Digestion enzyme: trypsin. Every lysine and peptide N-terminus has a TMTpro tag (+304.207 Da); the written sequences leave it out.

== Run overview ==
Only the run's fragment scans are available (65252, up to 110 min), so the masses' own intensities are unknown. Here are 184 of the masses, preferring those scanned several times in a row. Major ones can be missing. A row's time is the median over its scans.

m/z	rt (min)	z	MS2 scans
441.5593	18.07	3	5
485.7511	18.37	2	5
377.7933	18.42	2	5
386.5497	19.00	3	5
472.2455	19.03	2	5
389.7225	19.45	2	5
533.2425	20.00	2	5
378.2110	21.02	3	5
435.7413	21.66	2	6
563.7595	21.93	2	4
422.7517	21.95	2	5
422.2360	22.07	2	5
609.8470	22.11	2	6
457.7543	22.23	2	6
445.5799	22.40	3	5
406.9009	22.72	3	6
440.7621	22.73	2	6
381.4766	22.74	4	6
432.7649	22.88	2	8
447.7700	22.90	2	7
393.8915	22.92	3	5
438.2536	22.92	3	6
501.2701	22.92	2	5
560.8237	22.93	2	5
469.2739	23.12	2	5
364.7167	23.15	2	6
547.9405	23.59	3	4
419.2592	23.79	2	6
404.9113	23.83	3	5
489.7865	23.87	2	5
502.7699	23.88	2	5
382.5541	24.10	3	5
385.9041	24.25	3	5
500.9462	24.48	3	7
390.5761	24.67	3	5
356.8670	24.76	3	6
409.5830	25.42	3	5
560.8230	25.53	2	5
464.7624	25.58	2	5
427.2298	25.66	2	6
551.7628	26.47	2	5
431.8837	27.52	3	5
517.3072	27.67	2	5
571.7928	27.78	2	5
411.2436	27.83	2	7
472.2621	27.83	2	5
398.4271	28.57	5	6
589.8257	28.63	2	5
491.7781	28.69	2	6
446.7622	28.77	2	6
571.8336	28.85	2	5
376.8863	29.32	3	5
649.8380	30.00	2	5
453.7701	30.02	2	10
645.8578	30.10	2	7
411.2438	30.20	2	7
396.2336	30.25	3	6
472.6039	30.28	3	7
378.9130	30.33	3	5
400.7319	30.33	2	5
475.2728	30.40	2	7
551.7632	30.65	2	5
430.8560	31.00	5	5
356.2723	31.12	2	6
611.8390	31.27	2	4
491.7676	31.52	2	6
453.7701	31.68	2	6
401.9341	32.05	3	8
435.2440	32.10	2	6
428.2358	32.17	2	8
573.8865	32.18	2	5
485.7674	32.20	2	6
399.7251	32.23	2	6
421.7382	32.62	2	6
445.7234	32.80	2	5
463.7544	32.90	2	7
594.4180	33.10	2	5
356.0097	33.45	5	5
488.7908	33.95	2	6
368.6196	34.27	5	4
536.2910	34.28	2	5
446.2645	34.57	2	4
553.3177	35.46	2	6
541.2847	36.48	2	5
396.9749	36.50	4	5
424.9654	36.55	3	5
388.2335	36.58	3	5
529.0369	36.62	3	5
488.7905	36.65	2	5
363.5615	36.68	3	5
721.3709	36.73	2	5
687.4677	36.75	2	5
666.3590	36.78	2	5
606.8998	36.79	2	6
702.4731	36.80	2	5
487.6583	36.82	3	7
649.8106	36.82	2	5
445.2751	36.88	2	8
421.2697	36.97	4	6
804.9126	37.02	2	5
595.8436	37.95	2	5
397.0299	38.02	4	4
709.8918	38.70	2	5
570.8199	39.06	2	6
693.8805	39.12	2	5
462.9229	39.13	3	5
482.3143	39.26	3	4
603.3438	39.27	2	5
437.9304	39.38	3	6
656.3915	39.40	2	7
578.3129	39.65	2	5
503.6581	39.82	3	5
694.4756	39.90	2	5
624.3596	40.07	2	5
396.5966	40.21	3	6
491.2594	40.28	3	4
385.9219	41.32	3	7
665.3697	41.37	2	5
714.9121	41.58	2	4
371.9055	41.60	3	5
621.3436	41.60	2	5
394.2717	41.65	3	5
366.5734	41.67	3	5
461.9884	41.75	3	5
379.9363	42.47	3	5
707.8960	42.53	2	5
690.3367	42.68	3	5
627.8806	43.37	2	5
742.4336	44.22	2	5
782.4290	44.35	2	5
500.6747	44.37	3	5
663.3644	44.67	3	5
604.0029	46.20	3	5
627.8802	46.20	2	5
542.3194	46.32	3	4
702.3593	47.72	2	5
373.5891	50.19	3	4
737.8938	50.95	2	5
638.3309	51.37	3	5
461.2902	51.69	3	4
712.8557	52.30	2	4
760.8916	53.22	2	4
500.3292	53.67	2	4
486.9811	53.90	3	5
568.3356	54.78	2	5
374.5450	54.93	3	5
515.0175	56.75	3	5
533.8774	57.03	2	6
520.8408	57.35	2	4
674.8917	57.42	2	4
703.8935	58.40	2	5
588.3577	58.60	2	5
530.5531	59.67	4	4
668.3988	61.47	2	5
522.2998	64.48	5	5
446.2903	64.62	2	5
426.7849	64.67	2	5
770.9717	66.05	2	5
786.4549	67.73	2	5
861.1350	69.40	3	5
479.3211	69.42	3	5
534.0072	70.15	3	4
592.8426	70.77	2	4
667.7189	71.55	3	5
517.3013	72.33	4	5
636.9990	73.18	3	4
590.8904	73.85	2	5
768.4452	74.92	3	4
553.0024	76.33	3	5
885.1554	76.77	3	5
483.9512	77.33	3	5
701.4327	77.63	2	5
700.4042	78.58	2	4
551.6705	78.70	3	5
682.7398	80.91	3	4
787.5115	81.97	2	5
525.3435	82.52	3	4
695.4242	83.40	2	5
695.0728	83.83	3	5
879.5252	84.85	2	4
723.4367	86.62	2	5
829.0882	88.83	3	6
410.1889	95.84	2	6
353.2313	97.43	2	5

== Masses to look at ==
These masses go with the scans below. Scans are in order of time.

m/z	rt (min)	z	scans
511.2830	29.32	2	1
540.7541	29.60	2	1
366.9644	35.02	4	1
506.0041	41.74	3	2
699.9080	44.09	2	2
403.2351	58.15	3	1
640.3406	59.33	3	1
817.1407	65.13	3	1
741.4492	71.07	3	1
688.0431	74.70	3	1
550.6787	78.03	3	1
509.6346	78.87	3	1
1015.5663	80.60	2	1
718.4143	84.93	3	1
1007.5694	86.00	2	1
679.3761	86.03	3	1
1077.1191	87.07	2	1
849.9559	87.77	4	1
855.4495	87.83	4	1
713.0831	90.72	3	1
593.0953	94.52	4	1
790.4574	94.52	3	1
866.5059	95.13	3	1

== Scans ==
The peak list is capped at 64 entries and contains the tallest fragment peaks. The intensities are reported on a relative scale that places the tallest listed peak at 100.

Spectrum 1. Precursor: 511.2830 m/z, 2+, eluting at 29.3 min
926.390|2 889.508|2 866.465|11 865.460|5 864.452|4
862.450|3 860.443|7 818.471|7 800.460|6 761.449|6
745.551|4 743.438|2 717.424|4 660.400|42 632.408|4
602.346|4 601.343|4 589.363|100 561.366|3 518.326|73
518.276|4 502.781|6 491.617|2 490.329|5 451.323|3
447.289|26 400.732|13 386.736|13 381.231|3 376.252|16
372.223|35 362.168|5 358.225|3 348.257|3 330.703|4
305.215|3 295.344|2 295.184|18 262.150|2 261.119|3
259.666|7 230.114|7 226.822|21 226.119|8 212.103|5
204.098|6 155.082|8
Sequences that fit:
- AAAAATGAN	99%
Fragment assignments: y2 (204.098), internal-ATG-H2O (212.103), internal-ATG (230.114), y3 (261.119), tag ion (305.215), a1 (348.257), y4 (362.168), b1 (376.252), b2 (447.289), a3 (490.329), b3 (518.326), a4 (561.366), b4 (589.363), a5 (632.408), b5 (660.400), b6-H2O (743.438), b6 (761.449), b7-H2O (800.460), b7 (818.471), b8 (889.508)

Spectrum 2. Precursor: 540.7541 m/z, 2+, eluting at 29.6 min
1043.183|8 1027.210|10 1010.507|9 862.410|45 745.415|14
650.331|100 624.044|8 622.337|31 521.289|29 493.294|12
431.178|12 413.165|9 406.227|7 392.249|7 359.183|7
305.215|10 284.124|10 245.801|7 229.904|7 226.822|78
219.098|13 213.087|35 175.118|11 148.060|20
Sequences that fit:
- SEEPDAE	98%
Fragment assignments: y1 (148.060), internal-PD (213.087), y2 (219.098), internal-PDA (284.124), tag ion (305.215), b1 (392.249), y4-H2O (413.165), y4 (431.178), a2 (493.294), b2 (521.289), a3 (622.337), b3 (650.331), b5 (862.410)

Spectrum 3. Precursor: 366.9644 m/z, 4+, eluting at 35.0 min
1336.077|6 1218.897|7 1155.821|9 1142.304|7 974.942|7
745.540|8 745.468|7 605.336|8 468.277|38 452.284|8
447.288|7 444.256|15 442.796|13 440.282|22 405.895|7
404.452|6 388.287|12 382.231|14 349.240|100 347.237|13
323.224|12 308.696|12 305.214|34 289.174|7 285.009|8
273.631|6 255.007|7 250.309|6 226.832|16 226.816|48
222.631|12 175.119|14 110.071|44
Sequences that fit: unknown

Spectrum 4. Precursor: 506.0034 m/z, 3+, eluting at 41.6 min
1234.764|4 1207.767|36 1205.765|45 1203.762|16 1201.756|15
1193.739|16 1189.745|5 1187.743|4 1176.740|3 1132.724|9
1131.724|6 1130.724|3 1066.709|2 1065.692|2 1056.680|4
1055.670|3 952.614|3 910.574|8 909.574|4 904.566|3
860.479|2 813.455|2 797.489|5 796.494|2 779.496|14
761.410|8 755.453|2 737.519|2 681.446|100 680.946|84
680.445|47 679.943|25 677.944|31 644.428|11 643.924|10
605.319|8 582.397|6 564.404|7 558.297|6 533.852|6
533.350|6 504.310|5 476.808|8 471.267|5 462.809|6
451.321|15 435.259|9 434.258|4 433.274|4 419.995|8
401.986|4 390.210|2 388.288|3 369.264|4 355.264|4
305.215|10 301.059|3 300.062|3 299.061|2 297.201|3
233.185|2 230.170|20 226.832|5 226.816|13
Sequences that fit: no peptide assigned

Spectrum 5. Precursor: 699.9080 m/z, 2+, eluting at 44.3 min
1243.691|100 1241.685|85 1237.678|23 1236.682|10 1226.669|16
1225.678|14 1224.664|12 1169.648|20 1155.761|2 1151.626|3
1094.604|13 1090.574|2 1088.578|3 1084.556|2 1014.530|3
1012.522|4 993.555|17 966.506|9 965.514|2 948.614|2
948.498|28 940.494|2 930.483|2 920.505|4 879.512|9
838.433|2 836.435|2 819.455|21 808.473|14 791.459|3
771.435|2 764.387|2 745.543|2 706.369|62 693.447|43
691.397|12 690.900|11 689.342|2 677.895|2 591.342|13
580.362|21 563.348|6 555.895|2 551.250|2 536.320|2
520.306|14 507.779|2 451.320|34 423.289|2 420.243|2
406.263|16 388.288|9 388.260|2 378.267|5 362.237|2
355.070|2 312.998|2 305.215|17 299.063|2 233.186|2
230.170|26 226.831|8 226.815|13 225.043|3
Sequences that fit:
- TNADLEK	99%
Fragment assignments: tag ion (305.215), a1 (378.267), b1 (406.263), y1 (451.320), b2 (520.306), a3 (563.348), y2 (580.362), b3 (591.342), b4-NH3 (689.342), parent-H2O++ (690.900), parent-NH3++ (691.397), y3 (693.447), b4 (706.369), a5 (791.459), y4 (808.473), b5 (819.455), y5 (879.512), a6 (920.505), b6-H2O (930.483), b6 (948.498), y6 (993.555)

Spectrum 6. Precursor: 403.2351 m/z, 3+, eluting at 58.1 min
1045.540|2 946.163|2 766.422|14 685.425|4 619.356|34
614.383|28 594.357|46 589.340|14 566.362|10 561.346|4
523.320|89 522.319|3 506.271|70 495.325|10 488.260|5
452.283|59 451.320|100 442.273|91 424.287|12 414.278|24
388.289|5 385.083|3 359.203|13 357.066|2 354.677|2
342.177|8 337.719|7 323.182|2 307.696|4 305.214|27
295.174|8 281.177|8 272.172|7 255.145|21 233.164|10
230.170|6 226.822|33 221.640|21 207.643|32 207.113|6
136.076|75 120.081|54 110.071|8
Sequences that fit:
- HFIFSPR	90%
Fragment assignments: imm H (110.071), imm F (120.081), b1++ (221.640), y2-NH3 (255.145), y2 (272.172), b2++ (295.174), tag ion (305.214), y3-NH3 (342.177), y3 (359.203), a1 (414.278), b1 (442.273), y4-H2O (488.260), y4 (506.271), a2 (561.346), b2 (589.340), y5 (619.356), y6 (766.422)

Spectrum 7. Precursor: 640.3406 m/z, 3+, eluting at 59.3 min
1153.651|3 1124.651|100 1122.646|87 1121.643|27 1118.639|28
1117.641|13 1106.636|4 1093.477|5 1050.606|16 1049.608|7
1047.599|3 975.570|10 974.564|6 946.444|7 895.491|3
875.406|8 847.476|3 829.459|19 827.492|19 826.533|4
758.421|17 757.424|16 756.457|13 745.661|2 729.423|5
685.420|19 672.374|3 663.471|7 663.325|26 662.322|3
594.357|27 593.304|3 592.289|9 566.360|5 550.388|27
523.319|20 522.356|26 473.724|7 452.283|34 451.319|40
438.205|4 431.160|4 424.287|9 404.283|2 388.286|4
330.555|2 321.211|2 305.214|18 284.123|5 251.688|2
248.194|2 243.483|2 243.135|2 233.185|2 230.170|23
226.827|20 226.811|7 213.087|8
Sequences that fit:
- DGDAPDAM(ox)YIVK	99%
Fragment assignments: tag ion (305.214), y1 (451.319), y2 (550.388), b3 (592.289), b4 (663.325), y3 (663.471), y4 (826.533), b6 (875.406), b7 (946.444), b8 (1093.477)

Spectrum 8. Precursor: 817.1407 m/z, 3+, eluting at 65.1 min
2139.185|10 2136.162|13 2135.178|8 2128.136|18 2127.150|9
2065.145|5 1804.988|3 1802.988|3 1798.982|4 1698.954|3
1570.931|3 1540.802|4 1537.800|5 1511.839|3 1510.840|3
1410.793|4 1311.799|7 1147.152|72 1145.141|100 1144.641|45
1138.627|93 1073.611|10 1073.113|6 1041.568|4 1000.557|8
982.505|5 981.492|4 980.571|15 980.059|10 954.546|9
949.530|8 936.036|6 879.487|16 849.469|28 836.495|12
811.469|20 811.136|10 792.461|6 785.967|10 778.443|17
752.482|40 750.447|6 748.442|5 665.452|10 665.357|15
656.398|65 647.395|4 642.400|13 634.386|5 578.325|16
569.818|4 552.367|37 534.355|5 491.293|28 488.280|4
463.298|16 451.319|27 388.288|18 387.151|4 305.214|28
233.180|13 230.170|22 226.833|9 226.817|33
Sequences that fit:
- WSSITKPSSDSITK	99%
Fragment assignments: tag ion (305.214), internal-PSSD (387.151), y1 (451.319), a1 (463.298), b1 (491.293), y2-H2O (534.355), y2 (552.367), y8++ (569.818), b2 (578.325), b6-H2O++ (647.395), b6++ (656.398), b3 (665.357), y3 (665.452), b8++ (748.442), a4 (750.447), y4 (752.482), b4 (778.443), y9++ (785.967), parent-H2O+++ (811.136), parent-NH3+++ (811.469), y10++ (836.495), b10++ (849.469), b5 (879.487), b12++ (949.530), y6 (954.546), y13++ (980.059), y7 (1041.568), y8 (1138.627), b6 (1311.799), y9 (1570.931)

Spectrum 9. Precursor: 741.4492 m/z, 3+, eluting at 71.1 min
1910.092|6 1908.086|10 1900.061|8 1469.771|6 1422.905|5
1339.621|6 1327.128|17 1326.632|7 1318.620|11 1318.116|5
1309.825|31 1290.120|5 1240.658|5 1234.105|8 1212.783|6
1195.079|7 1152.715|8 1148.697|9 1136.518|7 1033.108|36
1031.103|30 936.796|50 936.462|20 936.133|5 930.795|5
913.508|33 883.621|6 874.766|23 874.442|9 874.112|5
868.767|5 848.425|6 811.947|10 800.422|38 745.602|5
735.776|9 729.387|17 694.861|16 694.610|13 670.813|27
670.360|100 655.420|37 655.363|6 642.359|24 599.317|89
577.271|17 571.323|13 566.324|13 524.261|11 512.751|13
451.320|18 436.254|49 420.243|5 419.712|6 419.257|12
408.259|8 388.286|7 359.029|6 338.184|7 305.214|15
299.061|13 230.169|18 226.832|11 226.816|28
Sequences that fit:
- NFYALPTEVKK	99%
Fragment assignments: tag ion (305.214), b1 (419.257), y1 (451.320), b2 (566.324), y6++ (655.420), b3 (729.387), parent-NH3+++ (735.776), b4 (800.422), y2 (883.621), b5 (913.508), y5 (1212.783), b8 (1240.658), y6 (1309.825), y7 (1422.905)

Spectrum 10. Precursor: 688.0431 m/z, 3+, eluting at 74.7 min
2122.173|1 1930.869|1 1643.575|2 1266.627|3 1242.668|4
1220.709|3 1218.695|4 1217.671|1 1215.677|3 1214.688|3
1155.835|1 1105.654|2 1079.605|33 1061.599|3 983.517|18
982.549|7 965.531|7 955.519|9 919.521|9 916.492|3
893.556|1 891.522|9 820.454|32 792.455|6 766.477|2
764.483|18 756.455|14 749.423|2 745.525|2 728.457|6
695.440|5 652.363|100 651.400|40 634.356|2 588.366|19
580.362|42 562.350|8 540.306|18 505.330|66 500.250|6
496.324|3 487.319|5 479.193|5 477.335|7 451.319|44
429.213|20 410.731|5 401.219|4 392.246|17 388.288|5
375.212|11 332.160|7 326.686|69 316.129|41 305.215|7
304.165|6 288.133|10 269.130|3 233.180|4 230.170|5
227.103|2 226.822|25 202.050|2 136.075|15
Sequences that fit:
- SIM(ox)PAYPW(diox)LAEK	90%
Fragment assignments: imm Y (136.075), internal-PW(diox)-CO (288.133), internal-W(diox)L-CO (304.165), tag ion (305.215), internal-PW(diox) (316.129), internal-W(diox)L (332.160), b1 (392.246), internal-PW(diox)L (429.213), y1 (451.319), a2 (477.335), internal-YPW(diox) (479.193), b2-H2O (487.319), internal-PW(diox)LA (500.250), b2 (505.330), y6++ (540.306), y2-H2O (562.350), y2 (580.362), b3-CH4SO (588.366), b3-H2O (634.356), y3 (651.400), b3 (652.363), b4 (749.423), b5-CH4SO (756.455), y4 (764.483), a5 (792.455), b5 (820.454), b6-CH4SO (919.521), a6 (955.519), y5-NH3 (965.531), y5 (982.549), b6 (983.517), y6-H2O (1061.599), y6 (1079.605), y7 (1242.668)

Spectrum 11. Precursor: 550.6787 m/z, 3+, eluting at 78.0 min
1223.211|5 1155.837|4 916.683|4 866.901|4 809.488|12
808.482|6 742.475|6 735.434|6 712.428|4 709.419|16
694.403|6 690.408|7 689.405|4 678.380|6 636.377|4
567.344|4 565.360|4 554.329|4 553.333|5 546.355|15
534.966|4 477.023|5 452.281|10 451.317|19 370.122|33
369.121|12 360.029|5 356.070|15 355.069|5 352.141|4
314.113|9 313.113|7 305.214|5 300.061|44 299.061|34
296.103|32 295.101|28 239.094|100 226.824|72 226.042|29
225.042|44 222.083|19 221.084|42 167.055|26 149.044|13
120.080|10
Sequences that fit:
- GALPVVPFNK	90%
Fragment assignments: imm F (120.080), tag ion (305.214), y1 (451.317), b3 (546.355), y2 (565.360), y3 (712.428), b5 (742.475), y4 (809.488)

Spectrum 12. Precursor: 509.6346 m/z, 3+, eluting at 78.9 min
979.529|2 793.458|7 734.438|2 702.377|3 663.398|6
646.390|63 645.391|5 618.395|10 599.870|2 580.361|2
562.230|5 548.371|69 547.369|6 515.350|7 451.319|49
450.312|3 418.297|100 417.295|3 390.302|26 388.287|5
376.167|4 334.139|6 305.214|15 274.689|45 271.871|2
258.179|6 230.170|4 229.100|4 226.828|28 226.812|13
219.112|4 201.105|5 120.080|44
Sequences that fit:
- IPMFADPK	99%
Fragment assignments: imm F (120.080), internal-PM-CO (201.105), internal-FA (219.112), internal-PM (229.100), y2++ (274.689), tag ion (305.214), internal-FAD (334.139), internal-PMF (376.167), a1 (390.302), b1 (418.297), y1 (451.319), b2 (515.350), y2 (548.371), internal-PMFAD (562.230), a3 (618.395), y3-H2O (645.391), b3 (646.390), y3 (663.398), y4 (734.438), b4 (793.458), b6 (979.529)

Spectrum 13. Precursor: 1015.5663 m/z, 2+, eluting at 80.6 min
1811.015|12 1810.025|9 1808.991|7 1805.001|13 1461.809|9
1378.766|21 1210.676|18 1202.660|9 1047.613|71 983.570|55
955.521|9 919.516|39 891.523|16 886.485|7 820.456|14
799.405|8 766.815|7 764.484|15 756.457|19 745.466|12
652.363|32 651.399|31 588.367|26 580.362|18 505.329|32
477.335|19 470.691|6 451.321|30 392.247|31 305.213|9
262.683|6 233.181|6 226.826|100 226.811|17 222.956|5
Relative to scan 10, this peptide measures about 31.99 Da lighter. The peaks in common include that scan's b1, b2, b3, b5, y1, y2, y3 and y4. Moved by the same mass: scan 10's y6 to 1047.613, y7 to 1210.676.
Sequences that fit:
- SIM(ox)PAYPWLAEK	99%
Fragment assignments: tag ion (305.213), b1 (392.247), y1 (451.321), a2 (477.335), b2 (505.329), y2 (580.362), b3-CH4SO (588.367), y3 (651.399), b3 (652.363), b5-CH4SO (756.457), y4 (764.484), b5 (820.456), b6-CH4SO (919.516), parent-CH4SO++ (983.570), y6 (1047.613), y7 (1210.676), y9 (1378.766), y10-CH4SO (1461.809)

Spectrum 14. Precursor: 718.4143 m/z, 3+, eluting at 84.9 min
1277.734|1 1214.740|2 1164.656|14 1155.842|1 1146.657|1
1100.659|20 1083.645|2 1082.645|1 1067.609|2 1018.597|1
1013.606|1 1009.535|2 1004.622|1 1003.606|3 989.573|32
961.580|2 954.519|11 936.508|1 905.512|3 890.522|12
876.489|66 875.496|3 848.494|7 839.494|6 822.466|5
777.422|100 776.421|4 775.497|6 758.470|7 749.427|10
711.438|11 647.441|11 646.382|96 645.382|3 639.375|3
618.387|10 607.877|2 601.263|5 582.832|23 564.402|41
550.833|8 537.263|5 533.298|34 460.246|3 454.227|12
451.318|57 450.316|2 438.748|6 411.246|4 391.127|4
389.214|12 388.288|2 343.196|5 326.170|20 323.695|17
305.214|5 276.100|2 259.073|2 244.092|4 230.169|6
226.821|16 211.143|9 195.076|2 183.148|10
Sequences that fit:
- GGNLMVLPLDQM(ox)LK	99%
Fragment assignments: internal-LP-CO (183.148), internal-LP (211.143), internal-DQ (244.092), internal-QM(ox) (276.100), tag ion (305.214), internal-PLD (326.170), internal-DQM(ox) (391.127), y1 (451.318), internal-PLDQ (454.227), b3 (533.298), y7-CH4SO++ (550.833), y2 (564.402), y7++ (582.832), internal-PLDQM(ox) (601.263), a4 (618.387), y8++ (639.375), b4 (646.382), y3-CH4SO (647.441), y3 (711.438), a5 (749.427), y4-CH4SO (775.497), b5 (777.422), y4-NH3 (822.466), y4 (839.494), a6 (848.494), b6 (876.489), y5-CH4SO (890.522), y5-H2O (936.508), y5 (954.519), a7 (961.580), b7 (989.573), y6-CH4SO (1003.606), y6 (1067.609), y7-CH4SO (1100.659), y7 (1164.656), y8 (1277.734)

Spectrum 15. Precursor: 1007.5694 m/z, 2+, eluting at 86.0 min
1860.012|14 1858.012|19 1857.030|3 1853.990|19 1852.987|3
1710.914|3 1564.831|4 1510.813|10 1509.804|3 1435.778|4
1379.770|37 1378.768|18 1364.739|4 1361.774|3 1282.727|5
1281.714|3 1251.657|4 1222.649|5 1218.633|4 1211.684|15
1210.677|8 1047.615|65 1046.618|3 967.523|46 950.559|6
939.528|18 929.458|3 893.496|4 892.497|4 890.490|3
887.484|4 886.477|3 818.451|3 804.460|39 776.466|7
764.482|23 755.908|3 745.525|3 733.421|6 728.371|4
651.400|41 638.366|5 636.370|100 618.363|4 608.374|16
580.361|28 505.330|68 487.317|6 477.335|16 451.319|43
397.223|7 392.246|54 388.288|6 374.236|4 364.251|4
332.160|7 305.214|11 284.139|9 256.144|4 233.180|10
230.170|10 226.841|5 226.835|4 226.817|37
Against scan 13, this peptide measures about 15.99 Da lighter. Shared peaks include that scan's b2, y1, y2, y3, y4, y6, y7 and y9. Shifted by that mass: that scan's b3 to 636.370, b5 to 804.460.
Sequences that fit:
- SIMPAYPWLAEK	99%
Fragment assignments: internal-PW-CO (256.144), internal-PW (284.139), tag ion (305.214), internal-PAY (332.160), a1 (364.251), b1 (392.246), internal-PWL (397.223), y1 (451.319), a2 (477.335), b2-H2O (487.317), b2 (505.330), y2 (580.361), a3 (608.374), b3-H2O (618.363), b3 (636.370), y3 (651.400), internal-PAYPWL (728.371), b4 (733.421), y4 (764.482), a5 (776.466), b5 (804.460), a6 (939.528), y5 (950.559), b6 (967.523), y6 (1047.615), y7 (1210.677), y8 (1281.714), y9 (1378.768), y10 (1509.804)

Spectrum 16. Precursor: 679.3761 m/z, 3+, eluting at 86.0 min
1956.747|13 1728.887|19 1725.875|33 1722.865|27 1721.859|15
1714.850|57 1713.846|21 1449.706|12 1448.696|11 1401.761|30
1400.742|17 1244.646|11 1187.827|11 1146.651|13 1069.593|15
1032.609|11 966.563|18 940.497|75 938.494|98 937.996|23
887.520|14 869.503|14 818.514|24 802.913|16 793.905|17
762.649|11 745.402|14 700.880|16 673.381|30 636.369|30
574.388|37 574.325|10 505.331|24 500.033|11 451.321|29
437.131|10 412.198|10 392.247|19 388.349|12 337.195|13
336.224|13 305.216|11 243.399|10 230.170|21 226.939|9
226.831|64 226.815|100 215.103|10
Compared with scan 15, the neutral mass is about 21.98 Da heavier. Recurring here: that scan's b1, b2, b3 and y1. Shifted by that mass: scan 15's y3 to 673.381, y6 to 1069.593, y9 to 1400.742.
Sequences that fit:
- SIMPAYPWLAEK + a sodium ion in place of a proton (+21.982 Da) (site open)	90%
Fragment assignments: tag ion (305.216), y3++ (337.195), b1 (392.247), y1 (451.321), b2 (505.331), b3 (636.369), y3 (673.381), y9++ (700.880), y6 (1069.593), y9 (1400.742)

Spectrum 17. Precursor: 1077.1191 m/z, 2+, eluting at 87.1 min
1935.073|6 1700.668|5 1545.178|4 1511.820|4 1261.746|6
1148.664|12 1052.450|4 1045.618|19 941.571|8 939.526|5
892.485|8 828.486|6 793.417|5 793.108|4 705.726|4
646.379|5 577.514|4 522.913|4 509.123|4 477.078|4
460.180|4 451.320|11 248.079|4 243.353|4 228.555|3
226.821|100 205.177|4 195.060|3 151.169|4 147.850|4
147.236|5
Sequences that fit:
- GGNLM(ox)VLPLDQMLK	90%
Fragment assignments: y1 (451.320), b4 (646.379), b5 (793.417), b6-CH4SO (828.486), b6 (892.485), b7-CH4SO (941.571), y7 (1148.664), y8 (1261.746)

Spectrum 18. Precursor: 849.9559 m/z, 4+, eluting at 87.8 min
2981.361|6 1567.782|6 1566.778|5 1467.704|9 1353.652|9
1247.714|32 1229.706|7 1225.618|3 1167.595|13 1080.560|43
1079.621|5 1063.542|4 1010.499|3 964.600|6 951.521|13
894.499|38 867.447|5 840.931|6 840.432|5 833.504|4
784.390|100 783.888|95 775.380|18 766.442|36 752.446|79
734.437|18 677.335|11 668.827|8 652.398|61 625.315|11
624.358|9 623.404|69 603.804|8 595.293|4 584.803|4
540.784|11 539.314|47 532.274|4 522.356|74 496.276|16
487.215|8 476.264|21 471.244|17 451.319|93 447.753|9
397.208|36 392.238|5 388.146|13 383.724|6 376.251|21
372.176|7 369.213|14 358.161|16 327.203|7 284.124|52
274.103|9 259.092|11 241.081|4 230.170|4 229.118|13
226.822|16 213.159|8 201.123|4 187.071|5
Sequences that fit:
- AYINQGESGENVLVEEIPADLVETAK	99%
Fragment assignments: internal-GE (187.071), internal-VE-CO (201.123), internal-VL (213.159), internal-VE (229.118), internal-EE-H2O (241.081), internal-EE (259.092), internal-GES (274.103), internal-PAD (284.124), internal-NVL (327.203), internal-VEE (358.161), internal-EEI (372.176), b1 (376.251), internal-SGEN (388.146), internal-IPAD (397.208), y1 (451.319), internal-LVEE (471.244), internal-PADLV (496.276), y2 (522.356), b2 (539.314), y3 (623.404), y9++ (624.358), internal-PADLVE (625.315), b3 (652.398), y4-H2O (734.437), y4 (752.446), b4 (766.442), y5-H2O (833.504), b5 (894.499), b6 (951.521), y6 (964.600), b7-NH3 (1063.542), y7 (1079.621), b7 (1080.560), b8 (1167.595), y9-H2O (1229.706), y9 (1247.714), b10 (1353.652), b11 (1467.704), b12 (1566.778), b12 M+1 (1567.782)

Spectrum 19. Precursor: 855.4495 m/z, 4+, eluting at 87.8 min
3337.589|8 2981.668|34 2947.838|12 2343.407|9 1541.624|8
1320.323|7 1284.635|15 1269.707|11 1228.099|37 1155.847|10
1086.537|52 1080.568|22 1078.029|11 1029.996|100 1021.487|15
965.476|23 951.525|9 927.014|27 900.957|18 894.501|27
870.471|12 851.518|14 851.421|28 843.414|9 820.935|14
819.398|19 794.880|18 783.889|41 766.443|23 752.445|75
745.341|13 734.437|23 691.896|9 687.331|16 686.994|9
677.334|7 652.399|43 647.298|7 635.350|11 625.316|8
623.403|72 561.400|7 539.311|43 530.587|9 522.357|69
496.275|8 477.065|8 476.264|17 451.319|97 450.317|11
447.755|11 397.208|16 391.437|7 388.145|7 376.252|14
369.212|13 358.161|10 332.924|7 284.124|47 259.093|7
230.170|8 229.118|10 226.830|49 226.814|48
Sequences that fit: no confident match

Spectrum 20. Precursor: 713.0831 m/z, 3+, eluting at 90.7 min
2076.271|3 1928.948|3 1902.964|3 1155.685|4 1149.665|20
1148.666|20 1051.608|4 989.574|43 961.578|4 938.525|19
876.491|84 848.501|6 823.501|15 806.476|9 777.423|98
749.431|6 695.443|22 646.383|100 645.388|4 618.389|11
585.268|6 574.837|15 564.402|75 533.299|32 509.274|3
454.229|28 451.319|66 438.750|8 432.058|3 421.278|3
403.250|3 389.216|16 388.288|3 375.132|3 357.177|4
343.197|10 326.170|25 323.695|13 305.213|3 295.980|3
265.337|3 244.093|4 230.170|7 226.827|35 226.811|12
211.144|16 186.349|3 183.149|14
Relative to scan 14, the neutral mass is about 15.99 Da lighter. Shared peaks include that scan's b3, b4, b5, b6, b7, y1 and y2. Moved by the same mass: that scan's y3 to 695.443, y4 to 823.501, y5 to 938.525, y6 to 1051.608, y7 to 1148.666.
Sequences that fit:
- GGNLMVLPLDQMLK	99%
Fragment assignments: internal-LP-CO (183.149), internal-LP (211.144), internal-DQ (244.093), tag ion (305.213), internal-PLD (326.170), internal-LDQ (357.177), internal-DQM (375.132), y1 (451.319), internal-PLDQ (454.229), b3 (533.299), y2 (564.402), y7++ (574.837), internal-PLDQM (585.268), a4 (618.389), b4 (646.383), y3 (695.443), a5 (749.431), b5 (777.423), y4-NH3 (806.476), y4 (823.501), a6 (848.501), b6 (876.491), y5 (938.525), a7 (961.578), b7 (989.574), y6 (1051.608), y7 (1148.666), y7 M+1 (1149.665)

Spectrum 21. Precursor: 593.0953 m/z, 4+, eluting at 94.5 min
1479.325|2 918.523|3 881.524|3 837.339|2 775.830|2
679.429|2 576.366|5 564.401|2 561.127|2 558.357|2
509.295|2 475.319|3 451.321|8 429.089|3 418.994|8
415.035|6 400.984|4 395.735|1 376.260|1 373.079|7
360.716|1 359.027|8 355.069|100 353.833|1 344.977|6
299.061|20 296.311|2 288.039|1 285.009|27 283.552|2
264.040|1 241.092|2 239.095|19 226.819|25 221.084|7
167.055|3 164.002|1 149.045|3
Sequences that fit:
- GLTVDQVMNLITTDIK	90%
Fragment assignments: y1 (451.321), b2 (475.319), b3-H2O (558.357), y2 (564.401), b3 (576.366), y3 (679.429), y5 (881.524), b6 (918.523)

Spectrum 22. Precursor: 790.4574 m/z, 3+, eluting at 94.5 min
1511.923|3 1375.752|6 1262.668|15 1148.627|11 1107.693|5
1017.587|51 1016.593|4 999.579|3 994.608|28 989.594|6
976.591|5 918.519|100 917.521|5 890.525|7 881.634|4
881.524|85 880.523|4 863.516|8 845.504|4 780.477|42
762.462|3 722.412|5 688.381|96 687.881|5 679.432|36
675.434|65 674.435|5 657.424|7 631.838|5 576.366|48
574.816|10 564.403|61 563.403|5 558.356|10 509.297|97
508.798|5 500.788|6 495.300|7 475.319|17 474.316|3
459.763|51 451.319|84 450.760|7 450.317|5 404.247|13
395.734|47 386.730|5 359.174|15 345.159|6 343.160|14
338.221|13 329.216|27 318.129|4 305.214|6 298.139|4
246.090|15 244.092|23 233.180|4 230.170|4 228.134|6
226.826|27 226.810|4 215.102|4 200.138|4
The same neutral mass as scan 21, at another charge and at about the same time. The peaks in common include scan 21's b2, b3, b6, y1, y2, y3 and y5.
Sequences that fit:
- GLTVDQVMNLITTDIK	99%
Fragment assignments: internal-QV-CO (200.138), internal-VD (215.102), internal-QV (228.134), internal-DQ (244.092), internal-MN (246.090), tag ion (305.214), internal-TTD (318.129), internal-VDQ (343.160), internal-VMN (345.159), internal-QVM (359.174), y1 (451.319), b2 (475.319), b3-H2O (558.356), y2 (564.403), b3 (576.366), b4-H2O (657.424), b4 (675.434), y3 (679.432), y4-H2O (762.462), y4 (780.477), y5-H2O (863.516), y5 (881.524), a6 (890.525), b6 (918.519), y6-H2O (976.591), a7 (989.594), y6 (994.608), b7-H2O (999.579), b7 (1017.587), y7 (1107.693), b8 (1148.627), b9 (1262.668), b10 (1375.752)

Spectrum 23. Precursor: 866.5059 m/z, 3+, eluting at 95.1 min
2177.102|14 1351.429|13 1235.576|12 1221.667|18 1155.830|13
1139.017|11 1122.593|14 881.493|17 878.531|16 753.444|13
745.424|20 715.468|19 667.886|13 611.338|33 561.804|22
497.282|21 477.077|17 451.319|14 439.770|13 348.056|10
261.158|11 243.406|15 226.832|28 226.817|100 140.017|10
Sequences that fit:
- ISPLYDEVIVLVAQSSQK	90%
Fragment assignments: y1 (451.319), b4 (715.468), y4 (753.444), b5 (878.531), y5 (881.493), b7 (1122.593), b8 (1221.667)

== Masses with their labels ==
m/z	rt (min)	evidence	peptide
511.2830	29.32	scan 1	AAAAATGAN
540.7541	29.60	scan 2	SEEPDAE
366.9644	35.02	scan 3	unknown
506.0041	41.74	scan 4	unknown
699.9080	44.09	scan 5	TNADLEK
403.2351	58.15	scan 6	HFIFSPR
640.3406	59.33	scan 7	DGDAPDAM(ox)YIVK
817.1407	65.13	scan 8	WSSITKPSSDSITK
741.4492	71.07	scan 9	NFYALPTEVKK
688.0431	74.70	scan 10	SIM(ox)PAYPW(diox)LAEK
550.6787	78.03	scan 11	GALPVVPFNK
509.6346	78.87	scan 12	IPMFADPK
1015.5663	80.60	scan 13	SIM(ox)PAYPWLAEK
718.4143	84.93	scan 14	GGNLMVLPLDQM(ox)LK
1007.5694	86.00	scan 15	SIMPAYPWLAEK
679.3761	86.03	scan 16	SIMPAYPWLAEK and a sodium ion in place of a proton (+21.982 Da), position not fixed by the fragments
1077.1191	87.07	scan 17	GGNLM(ox)VLPLDQMLK
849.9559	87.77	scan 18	AYINQGESGENVLVEEIPADLVETAK
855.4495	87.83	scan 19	unknown
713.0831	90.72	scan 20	GGNLMVLPLDQMLK
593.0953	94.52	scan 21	GLTVDQVMNLITTDIK
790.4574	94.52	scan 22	GLTVDQVMNLITTDIK
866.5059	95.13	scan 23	ISPLYDEVIVLVAQSSQK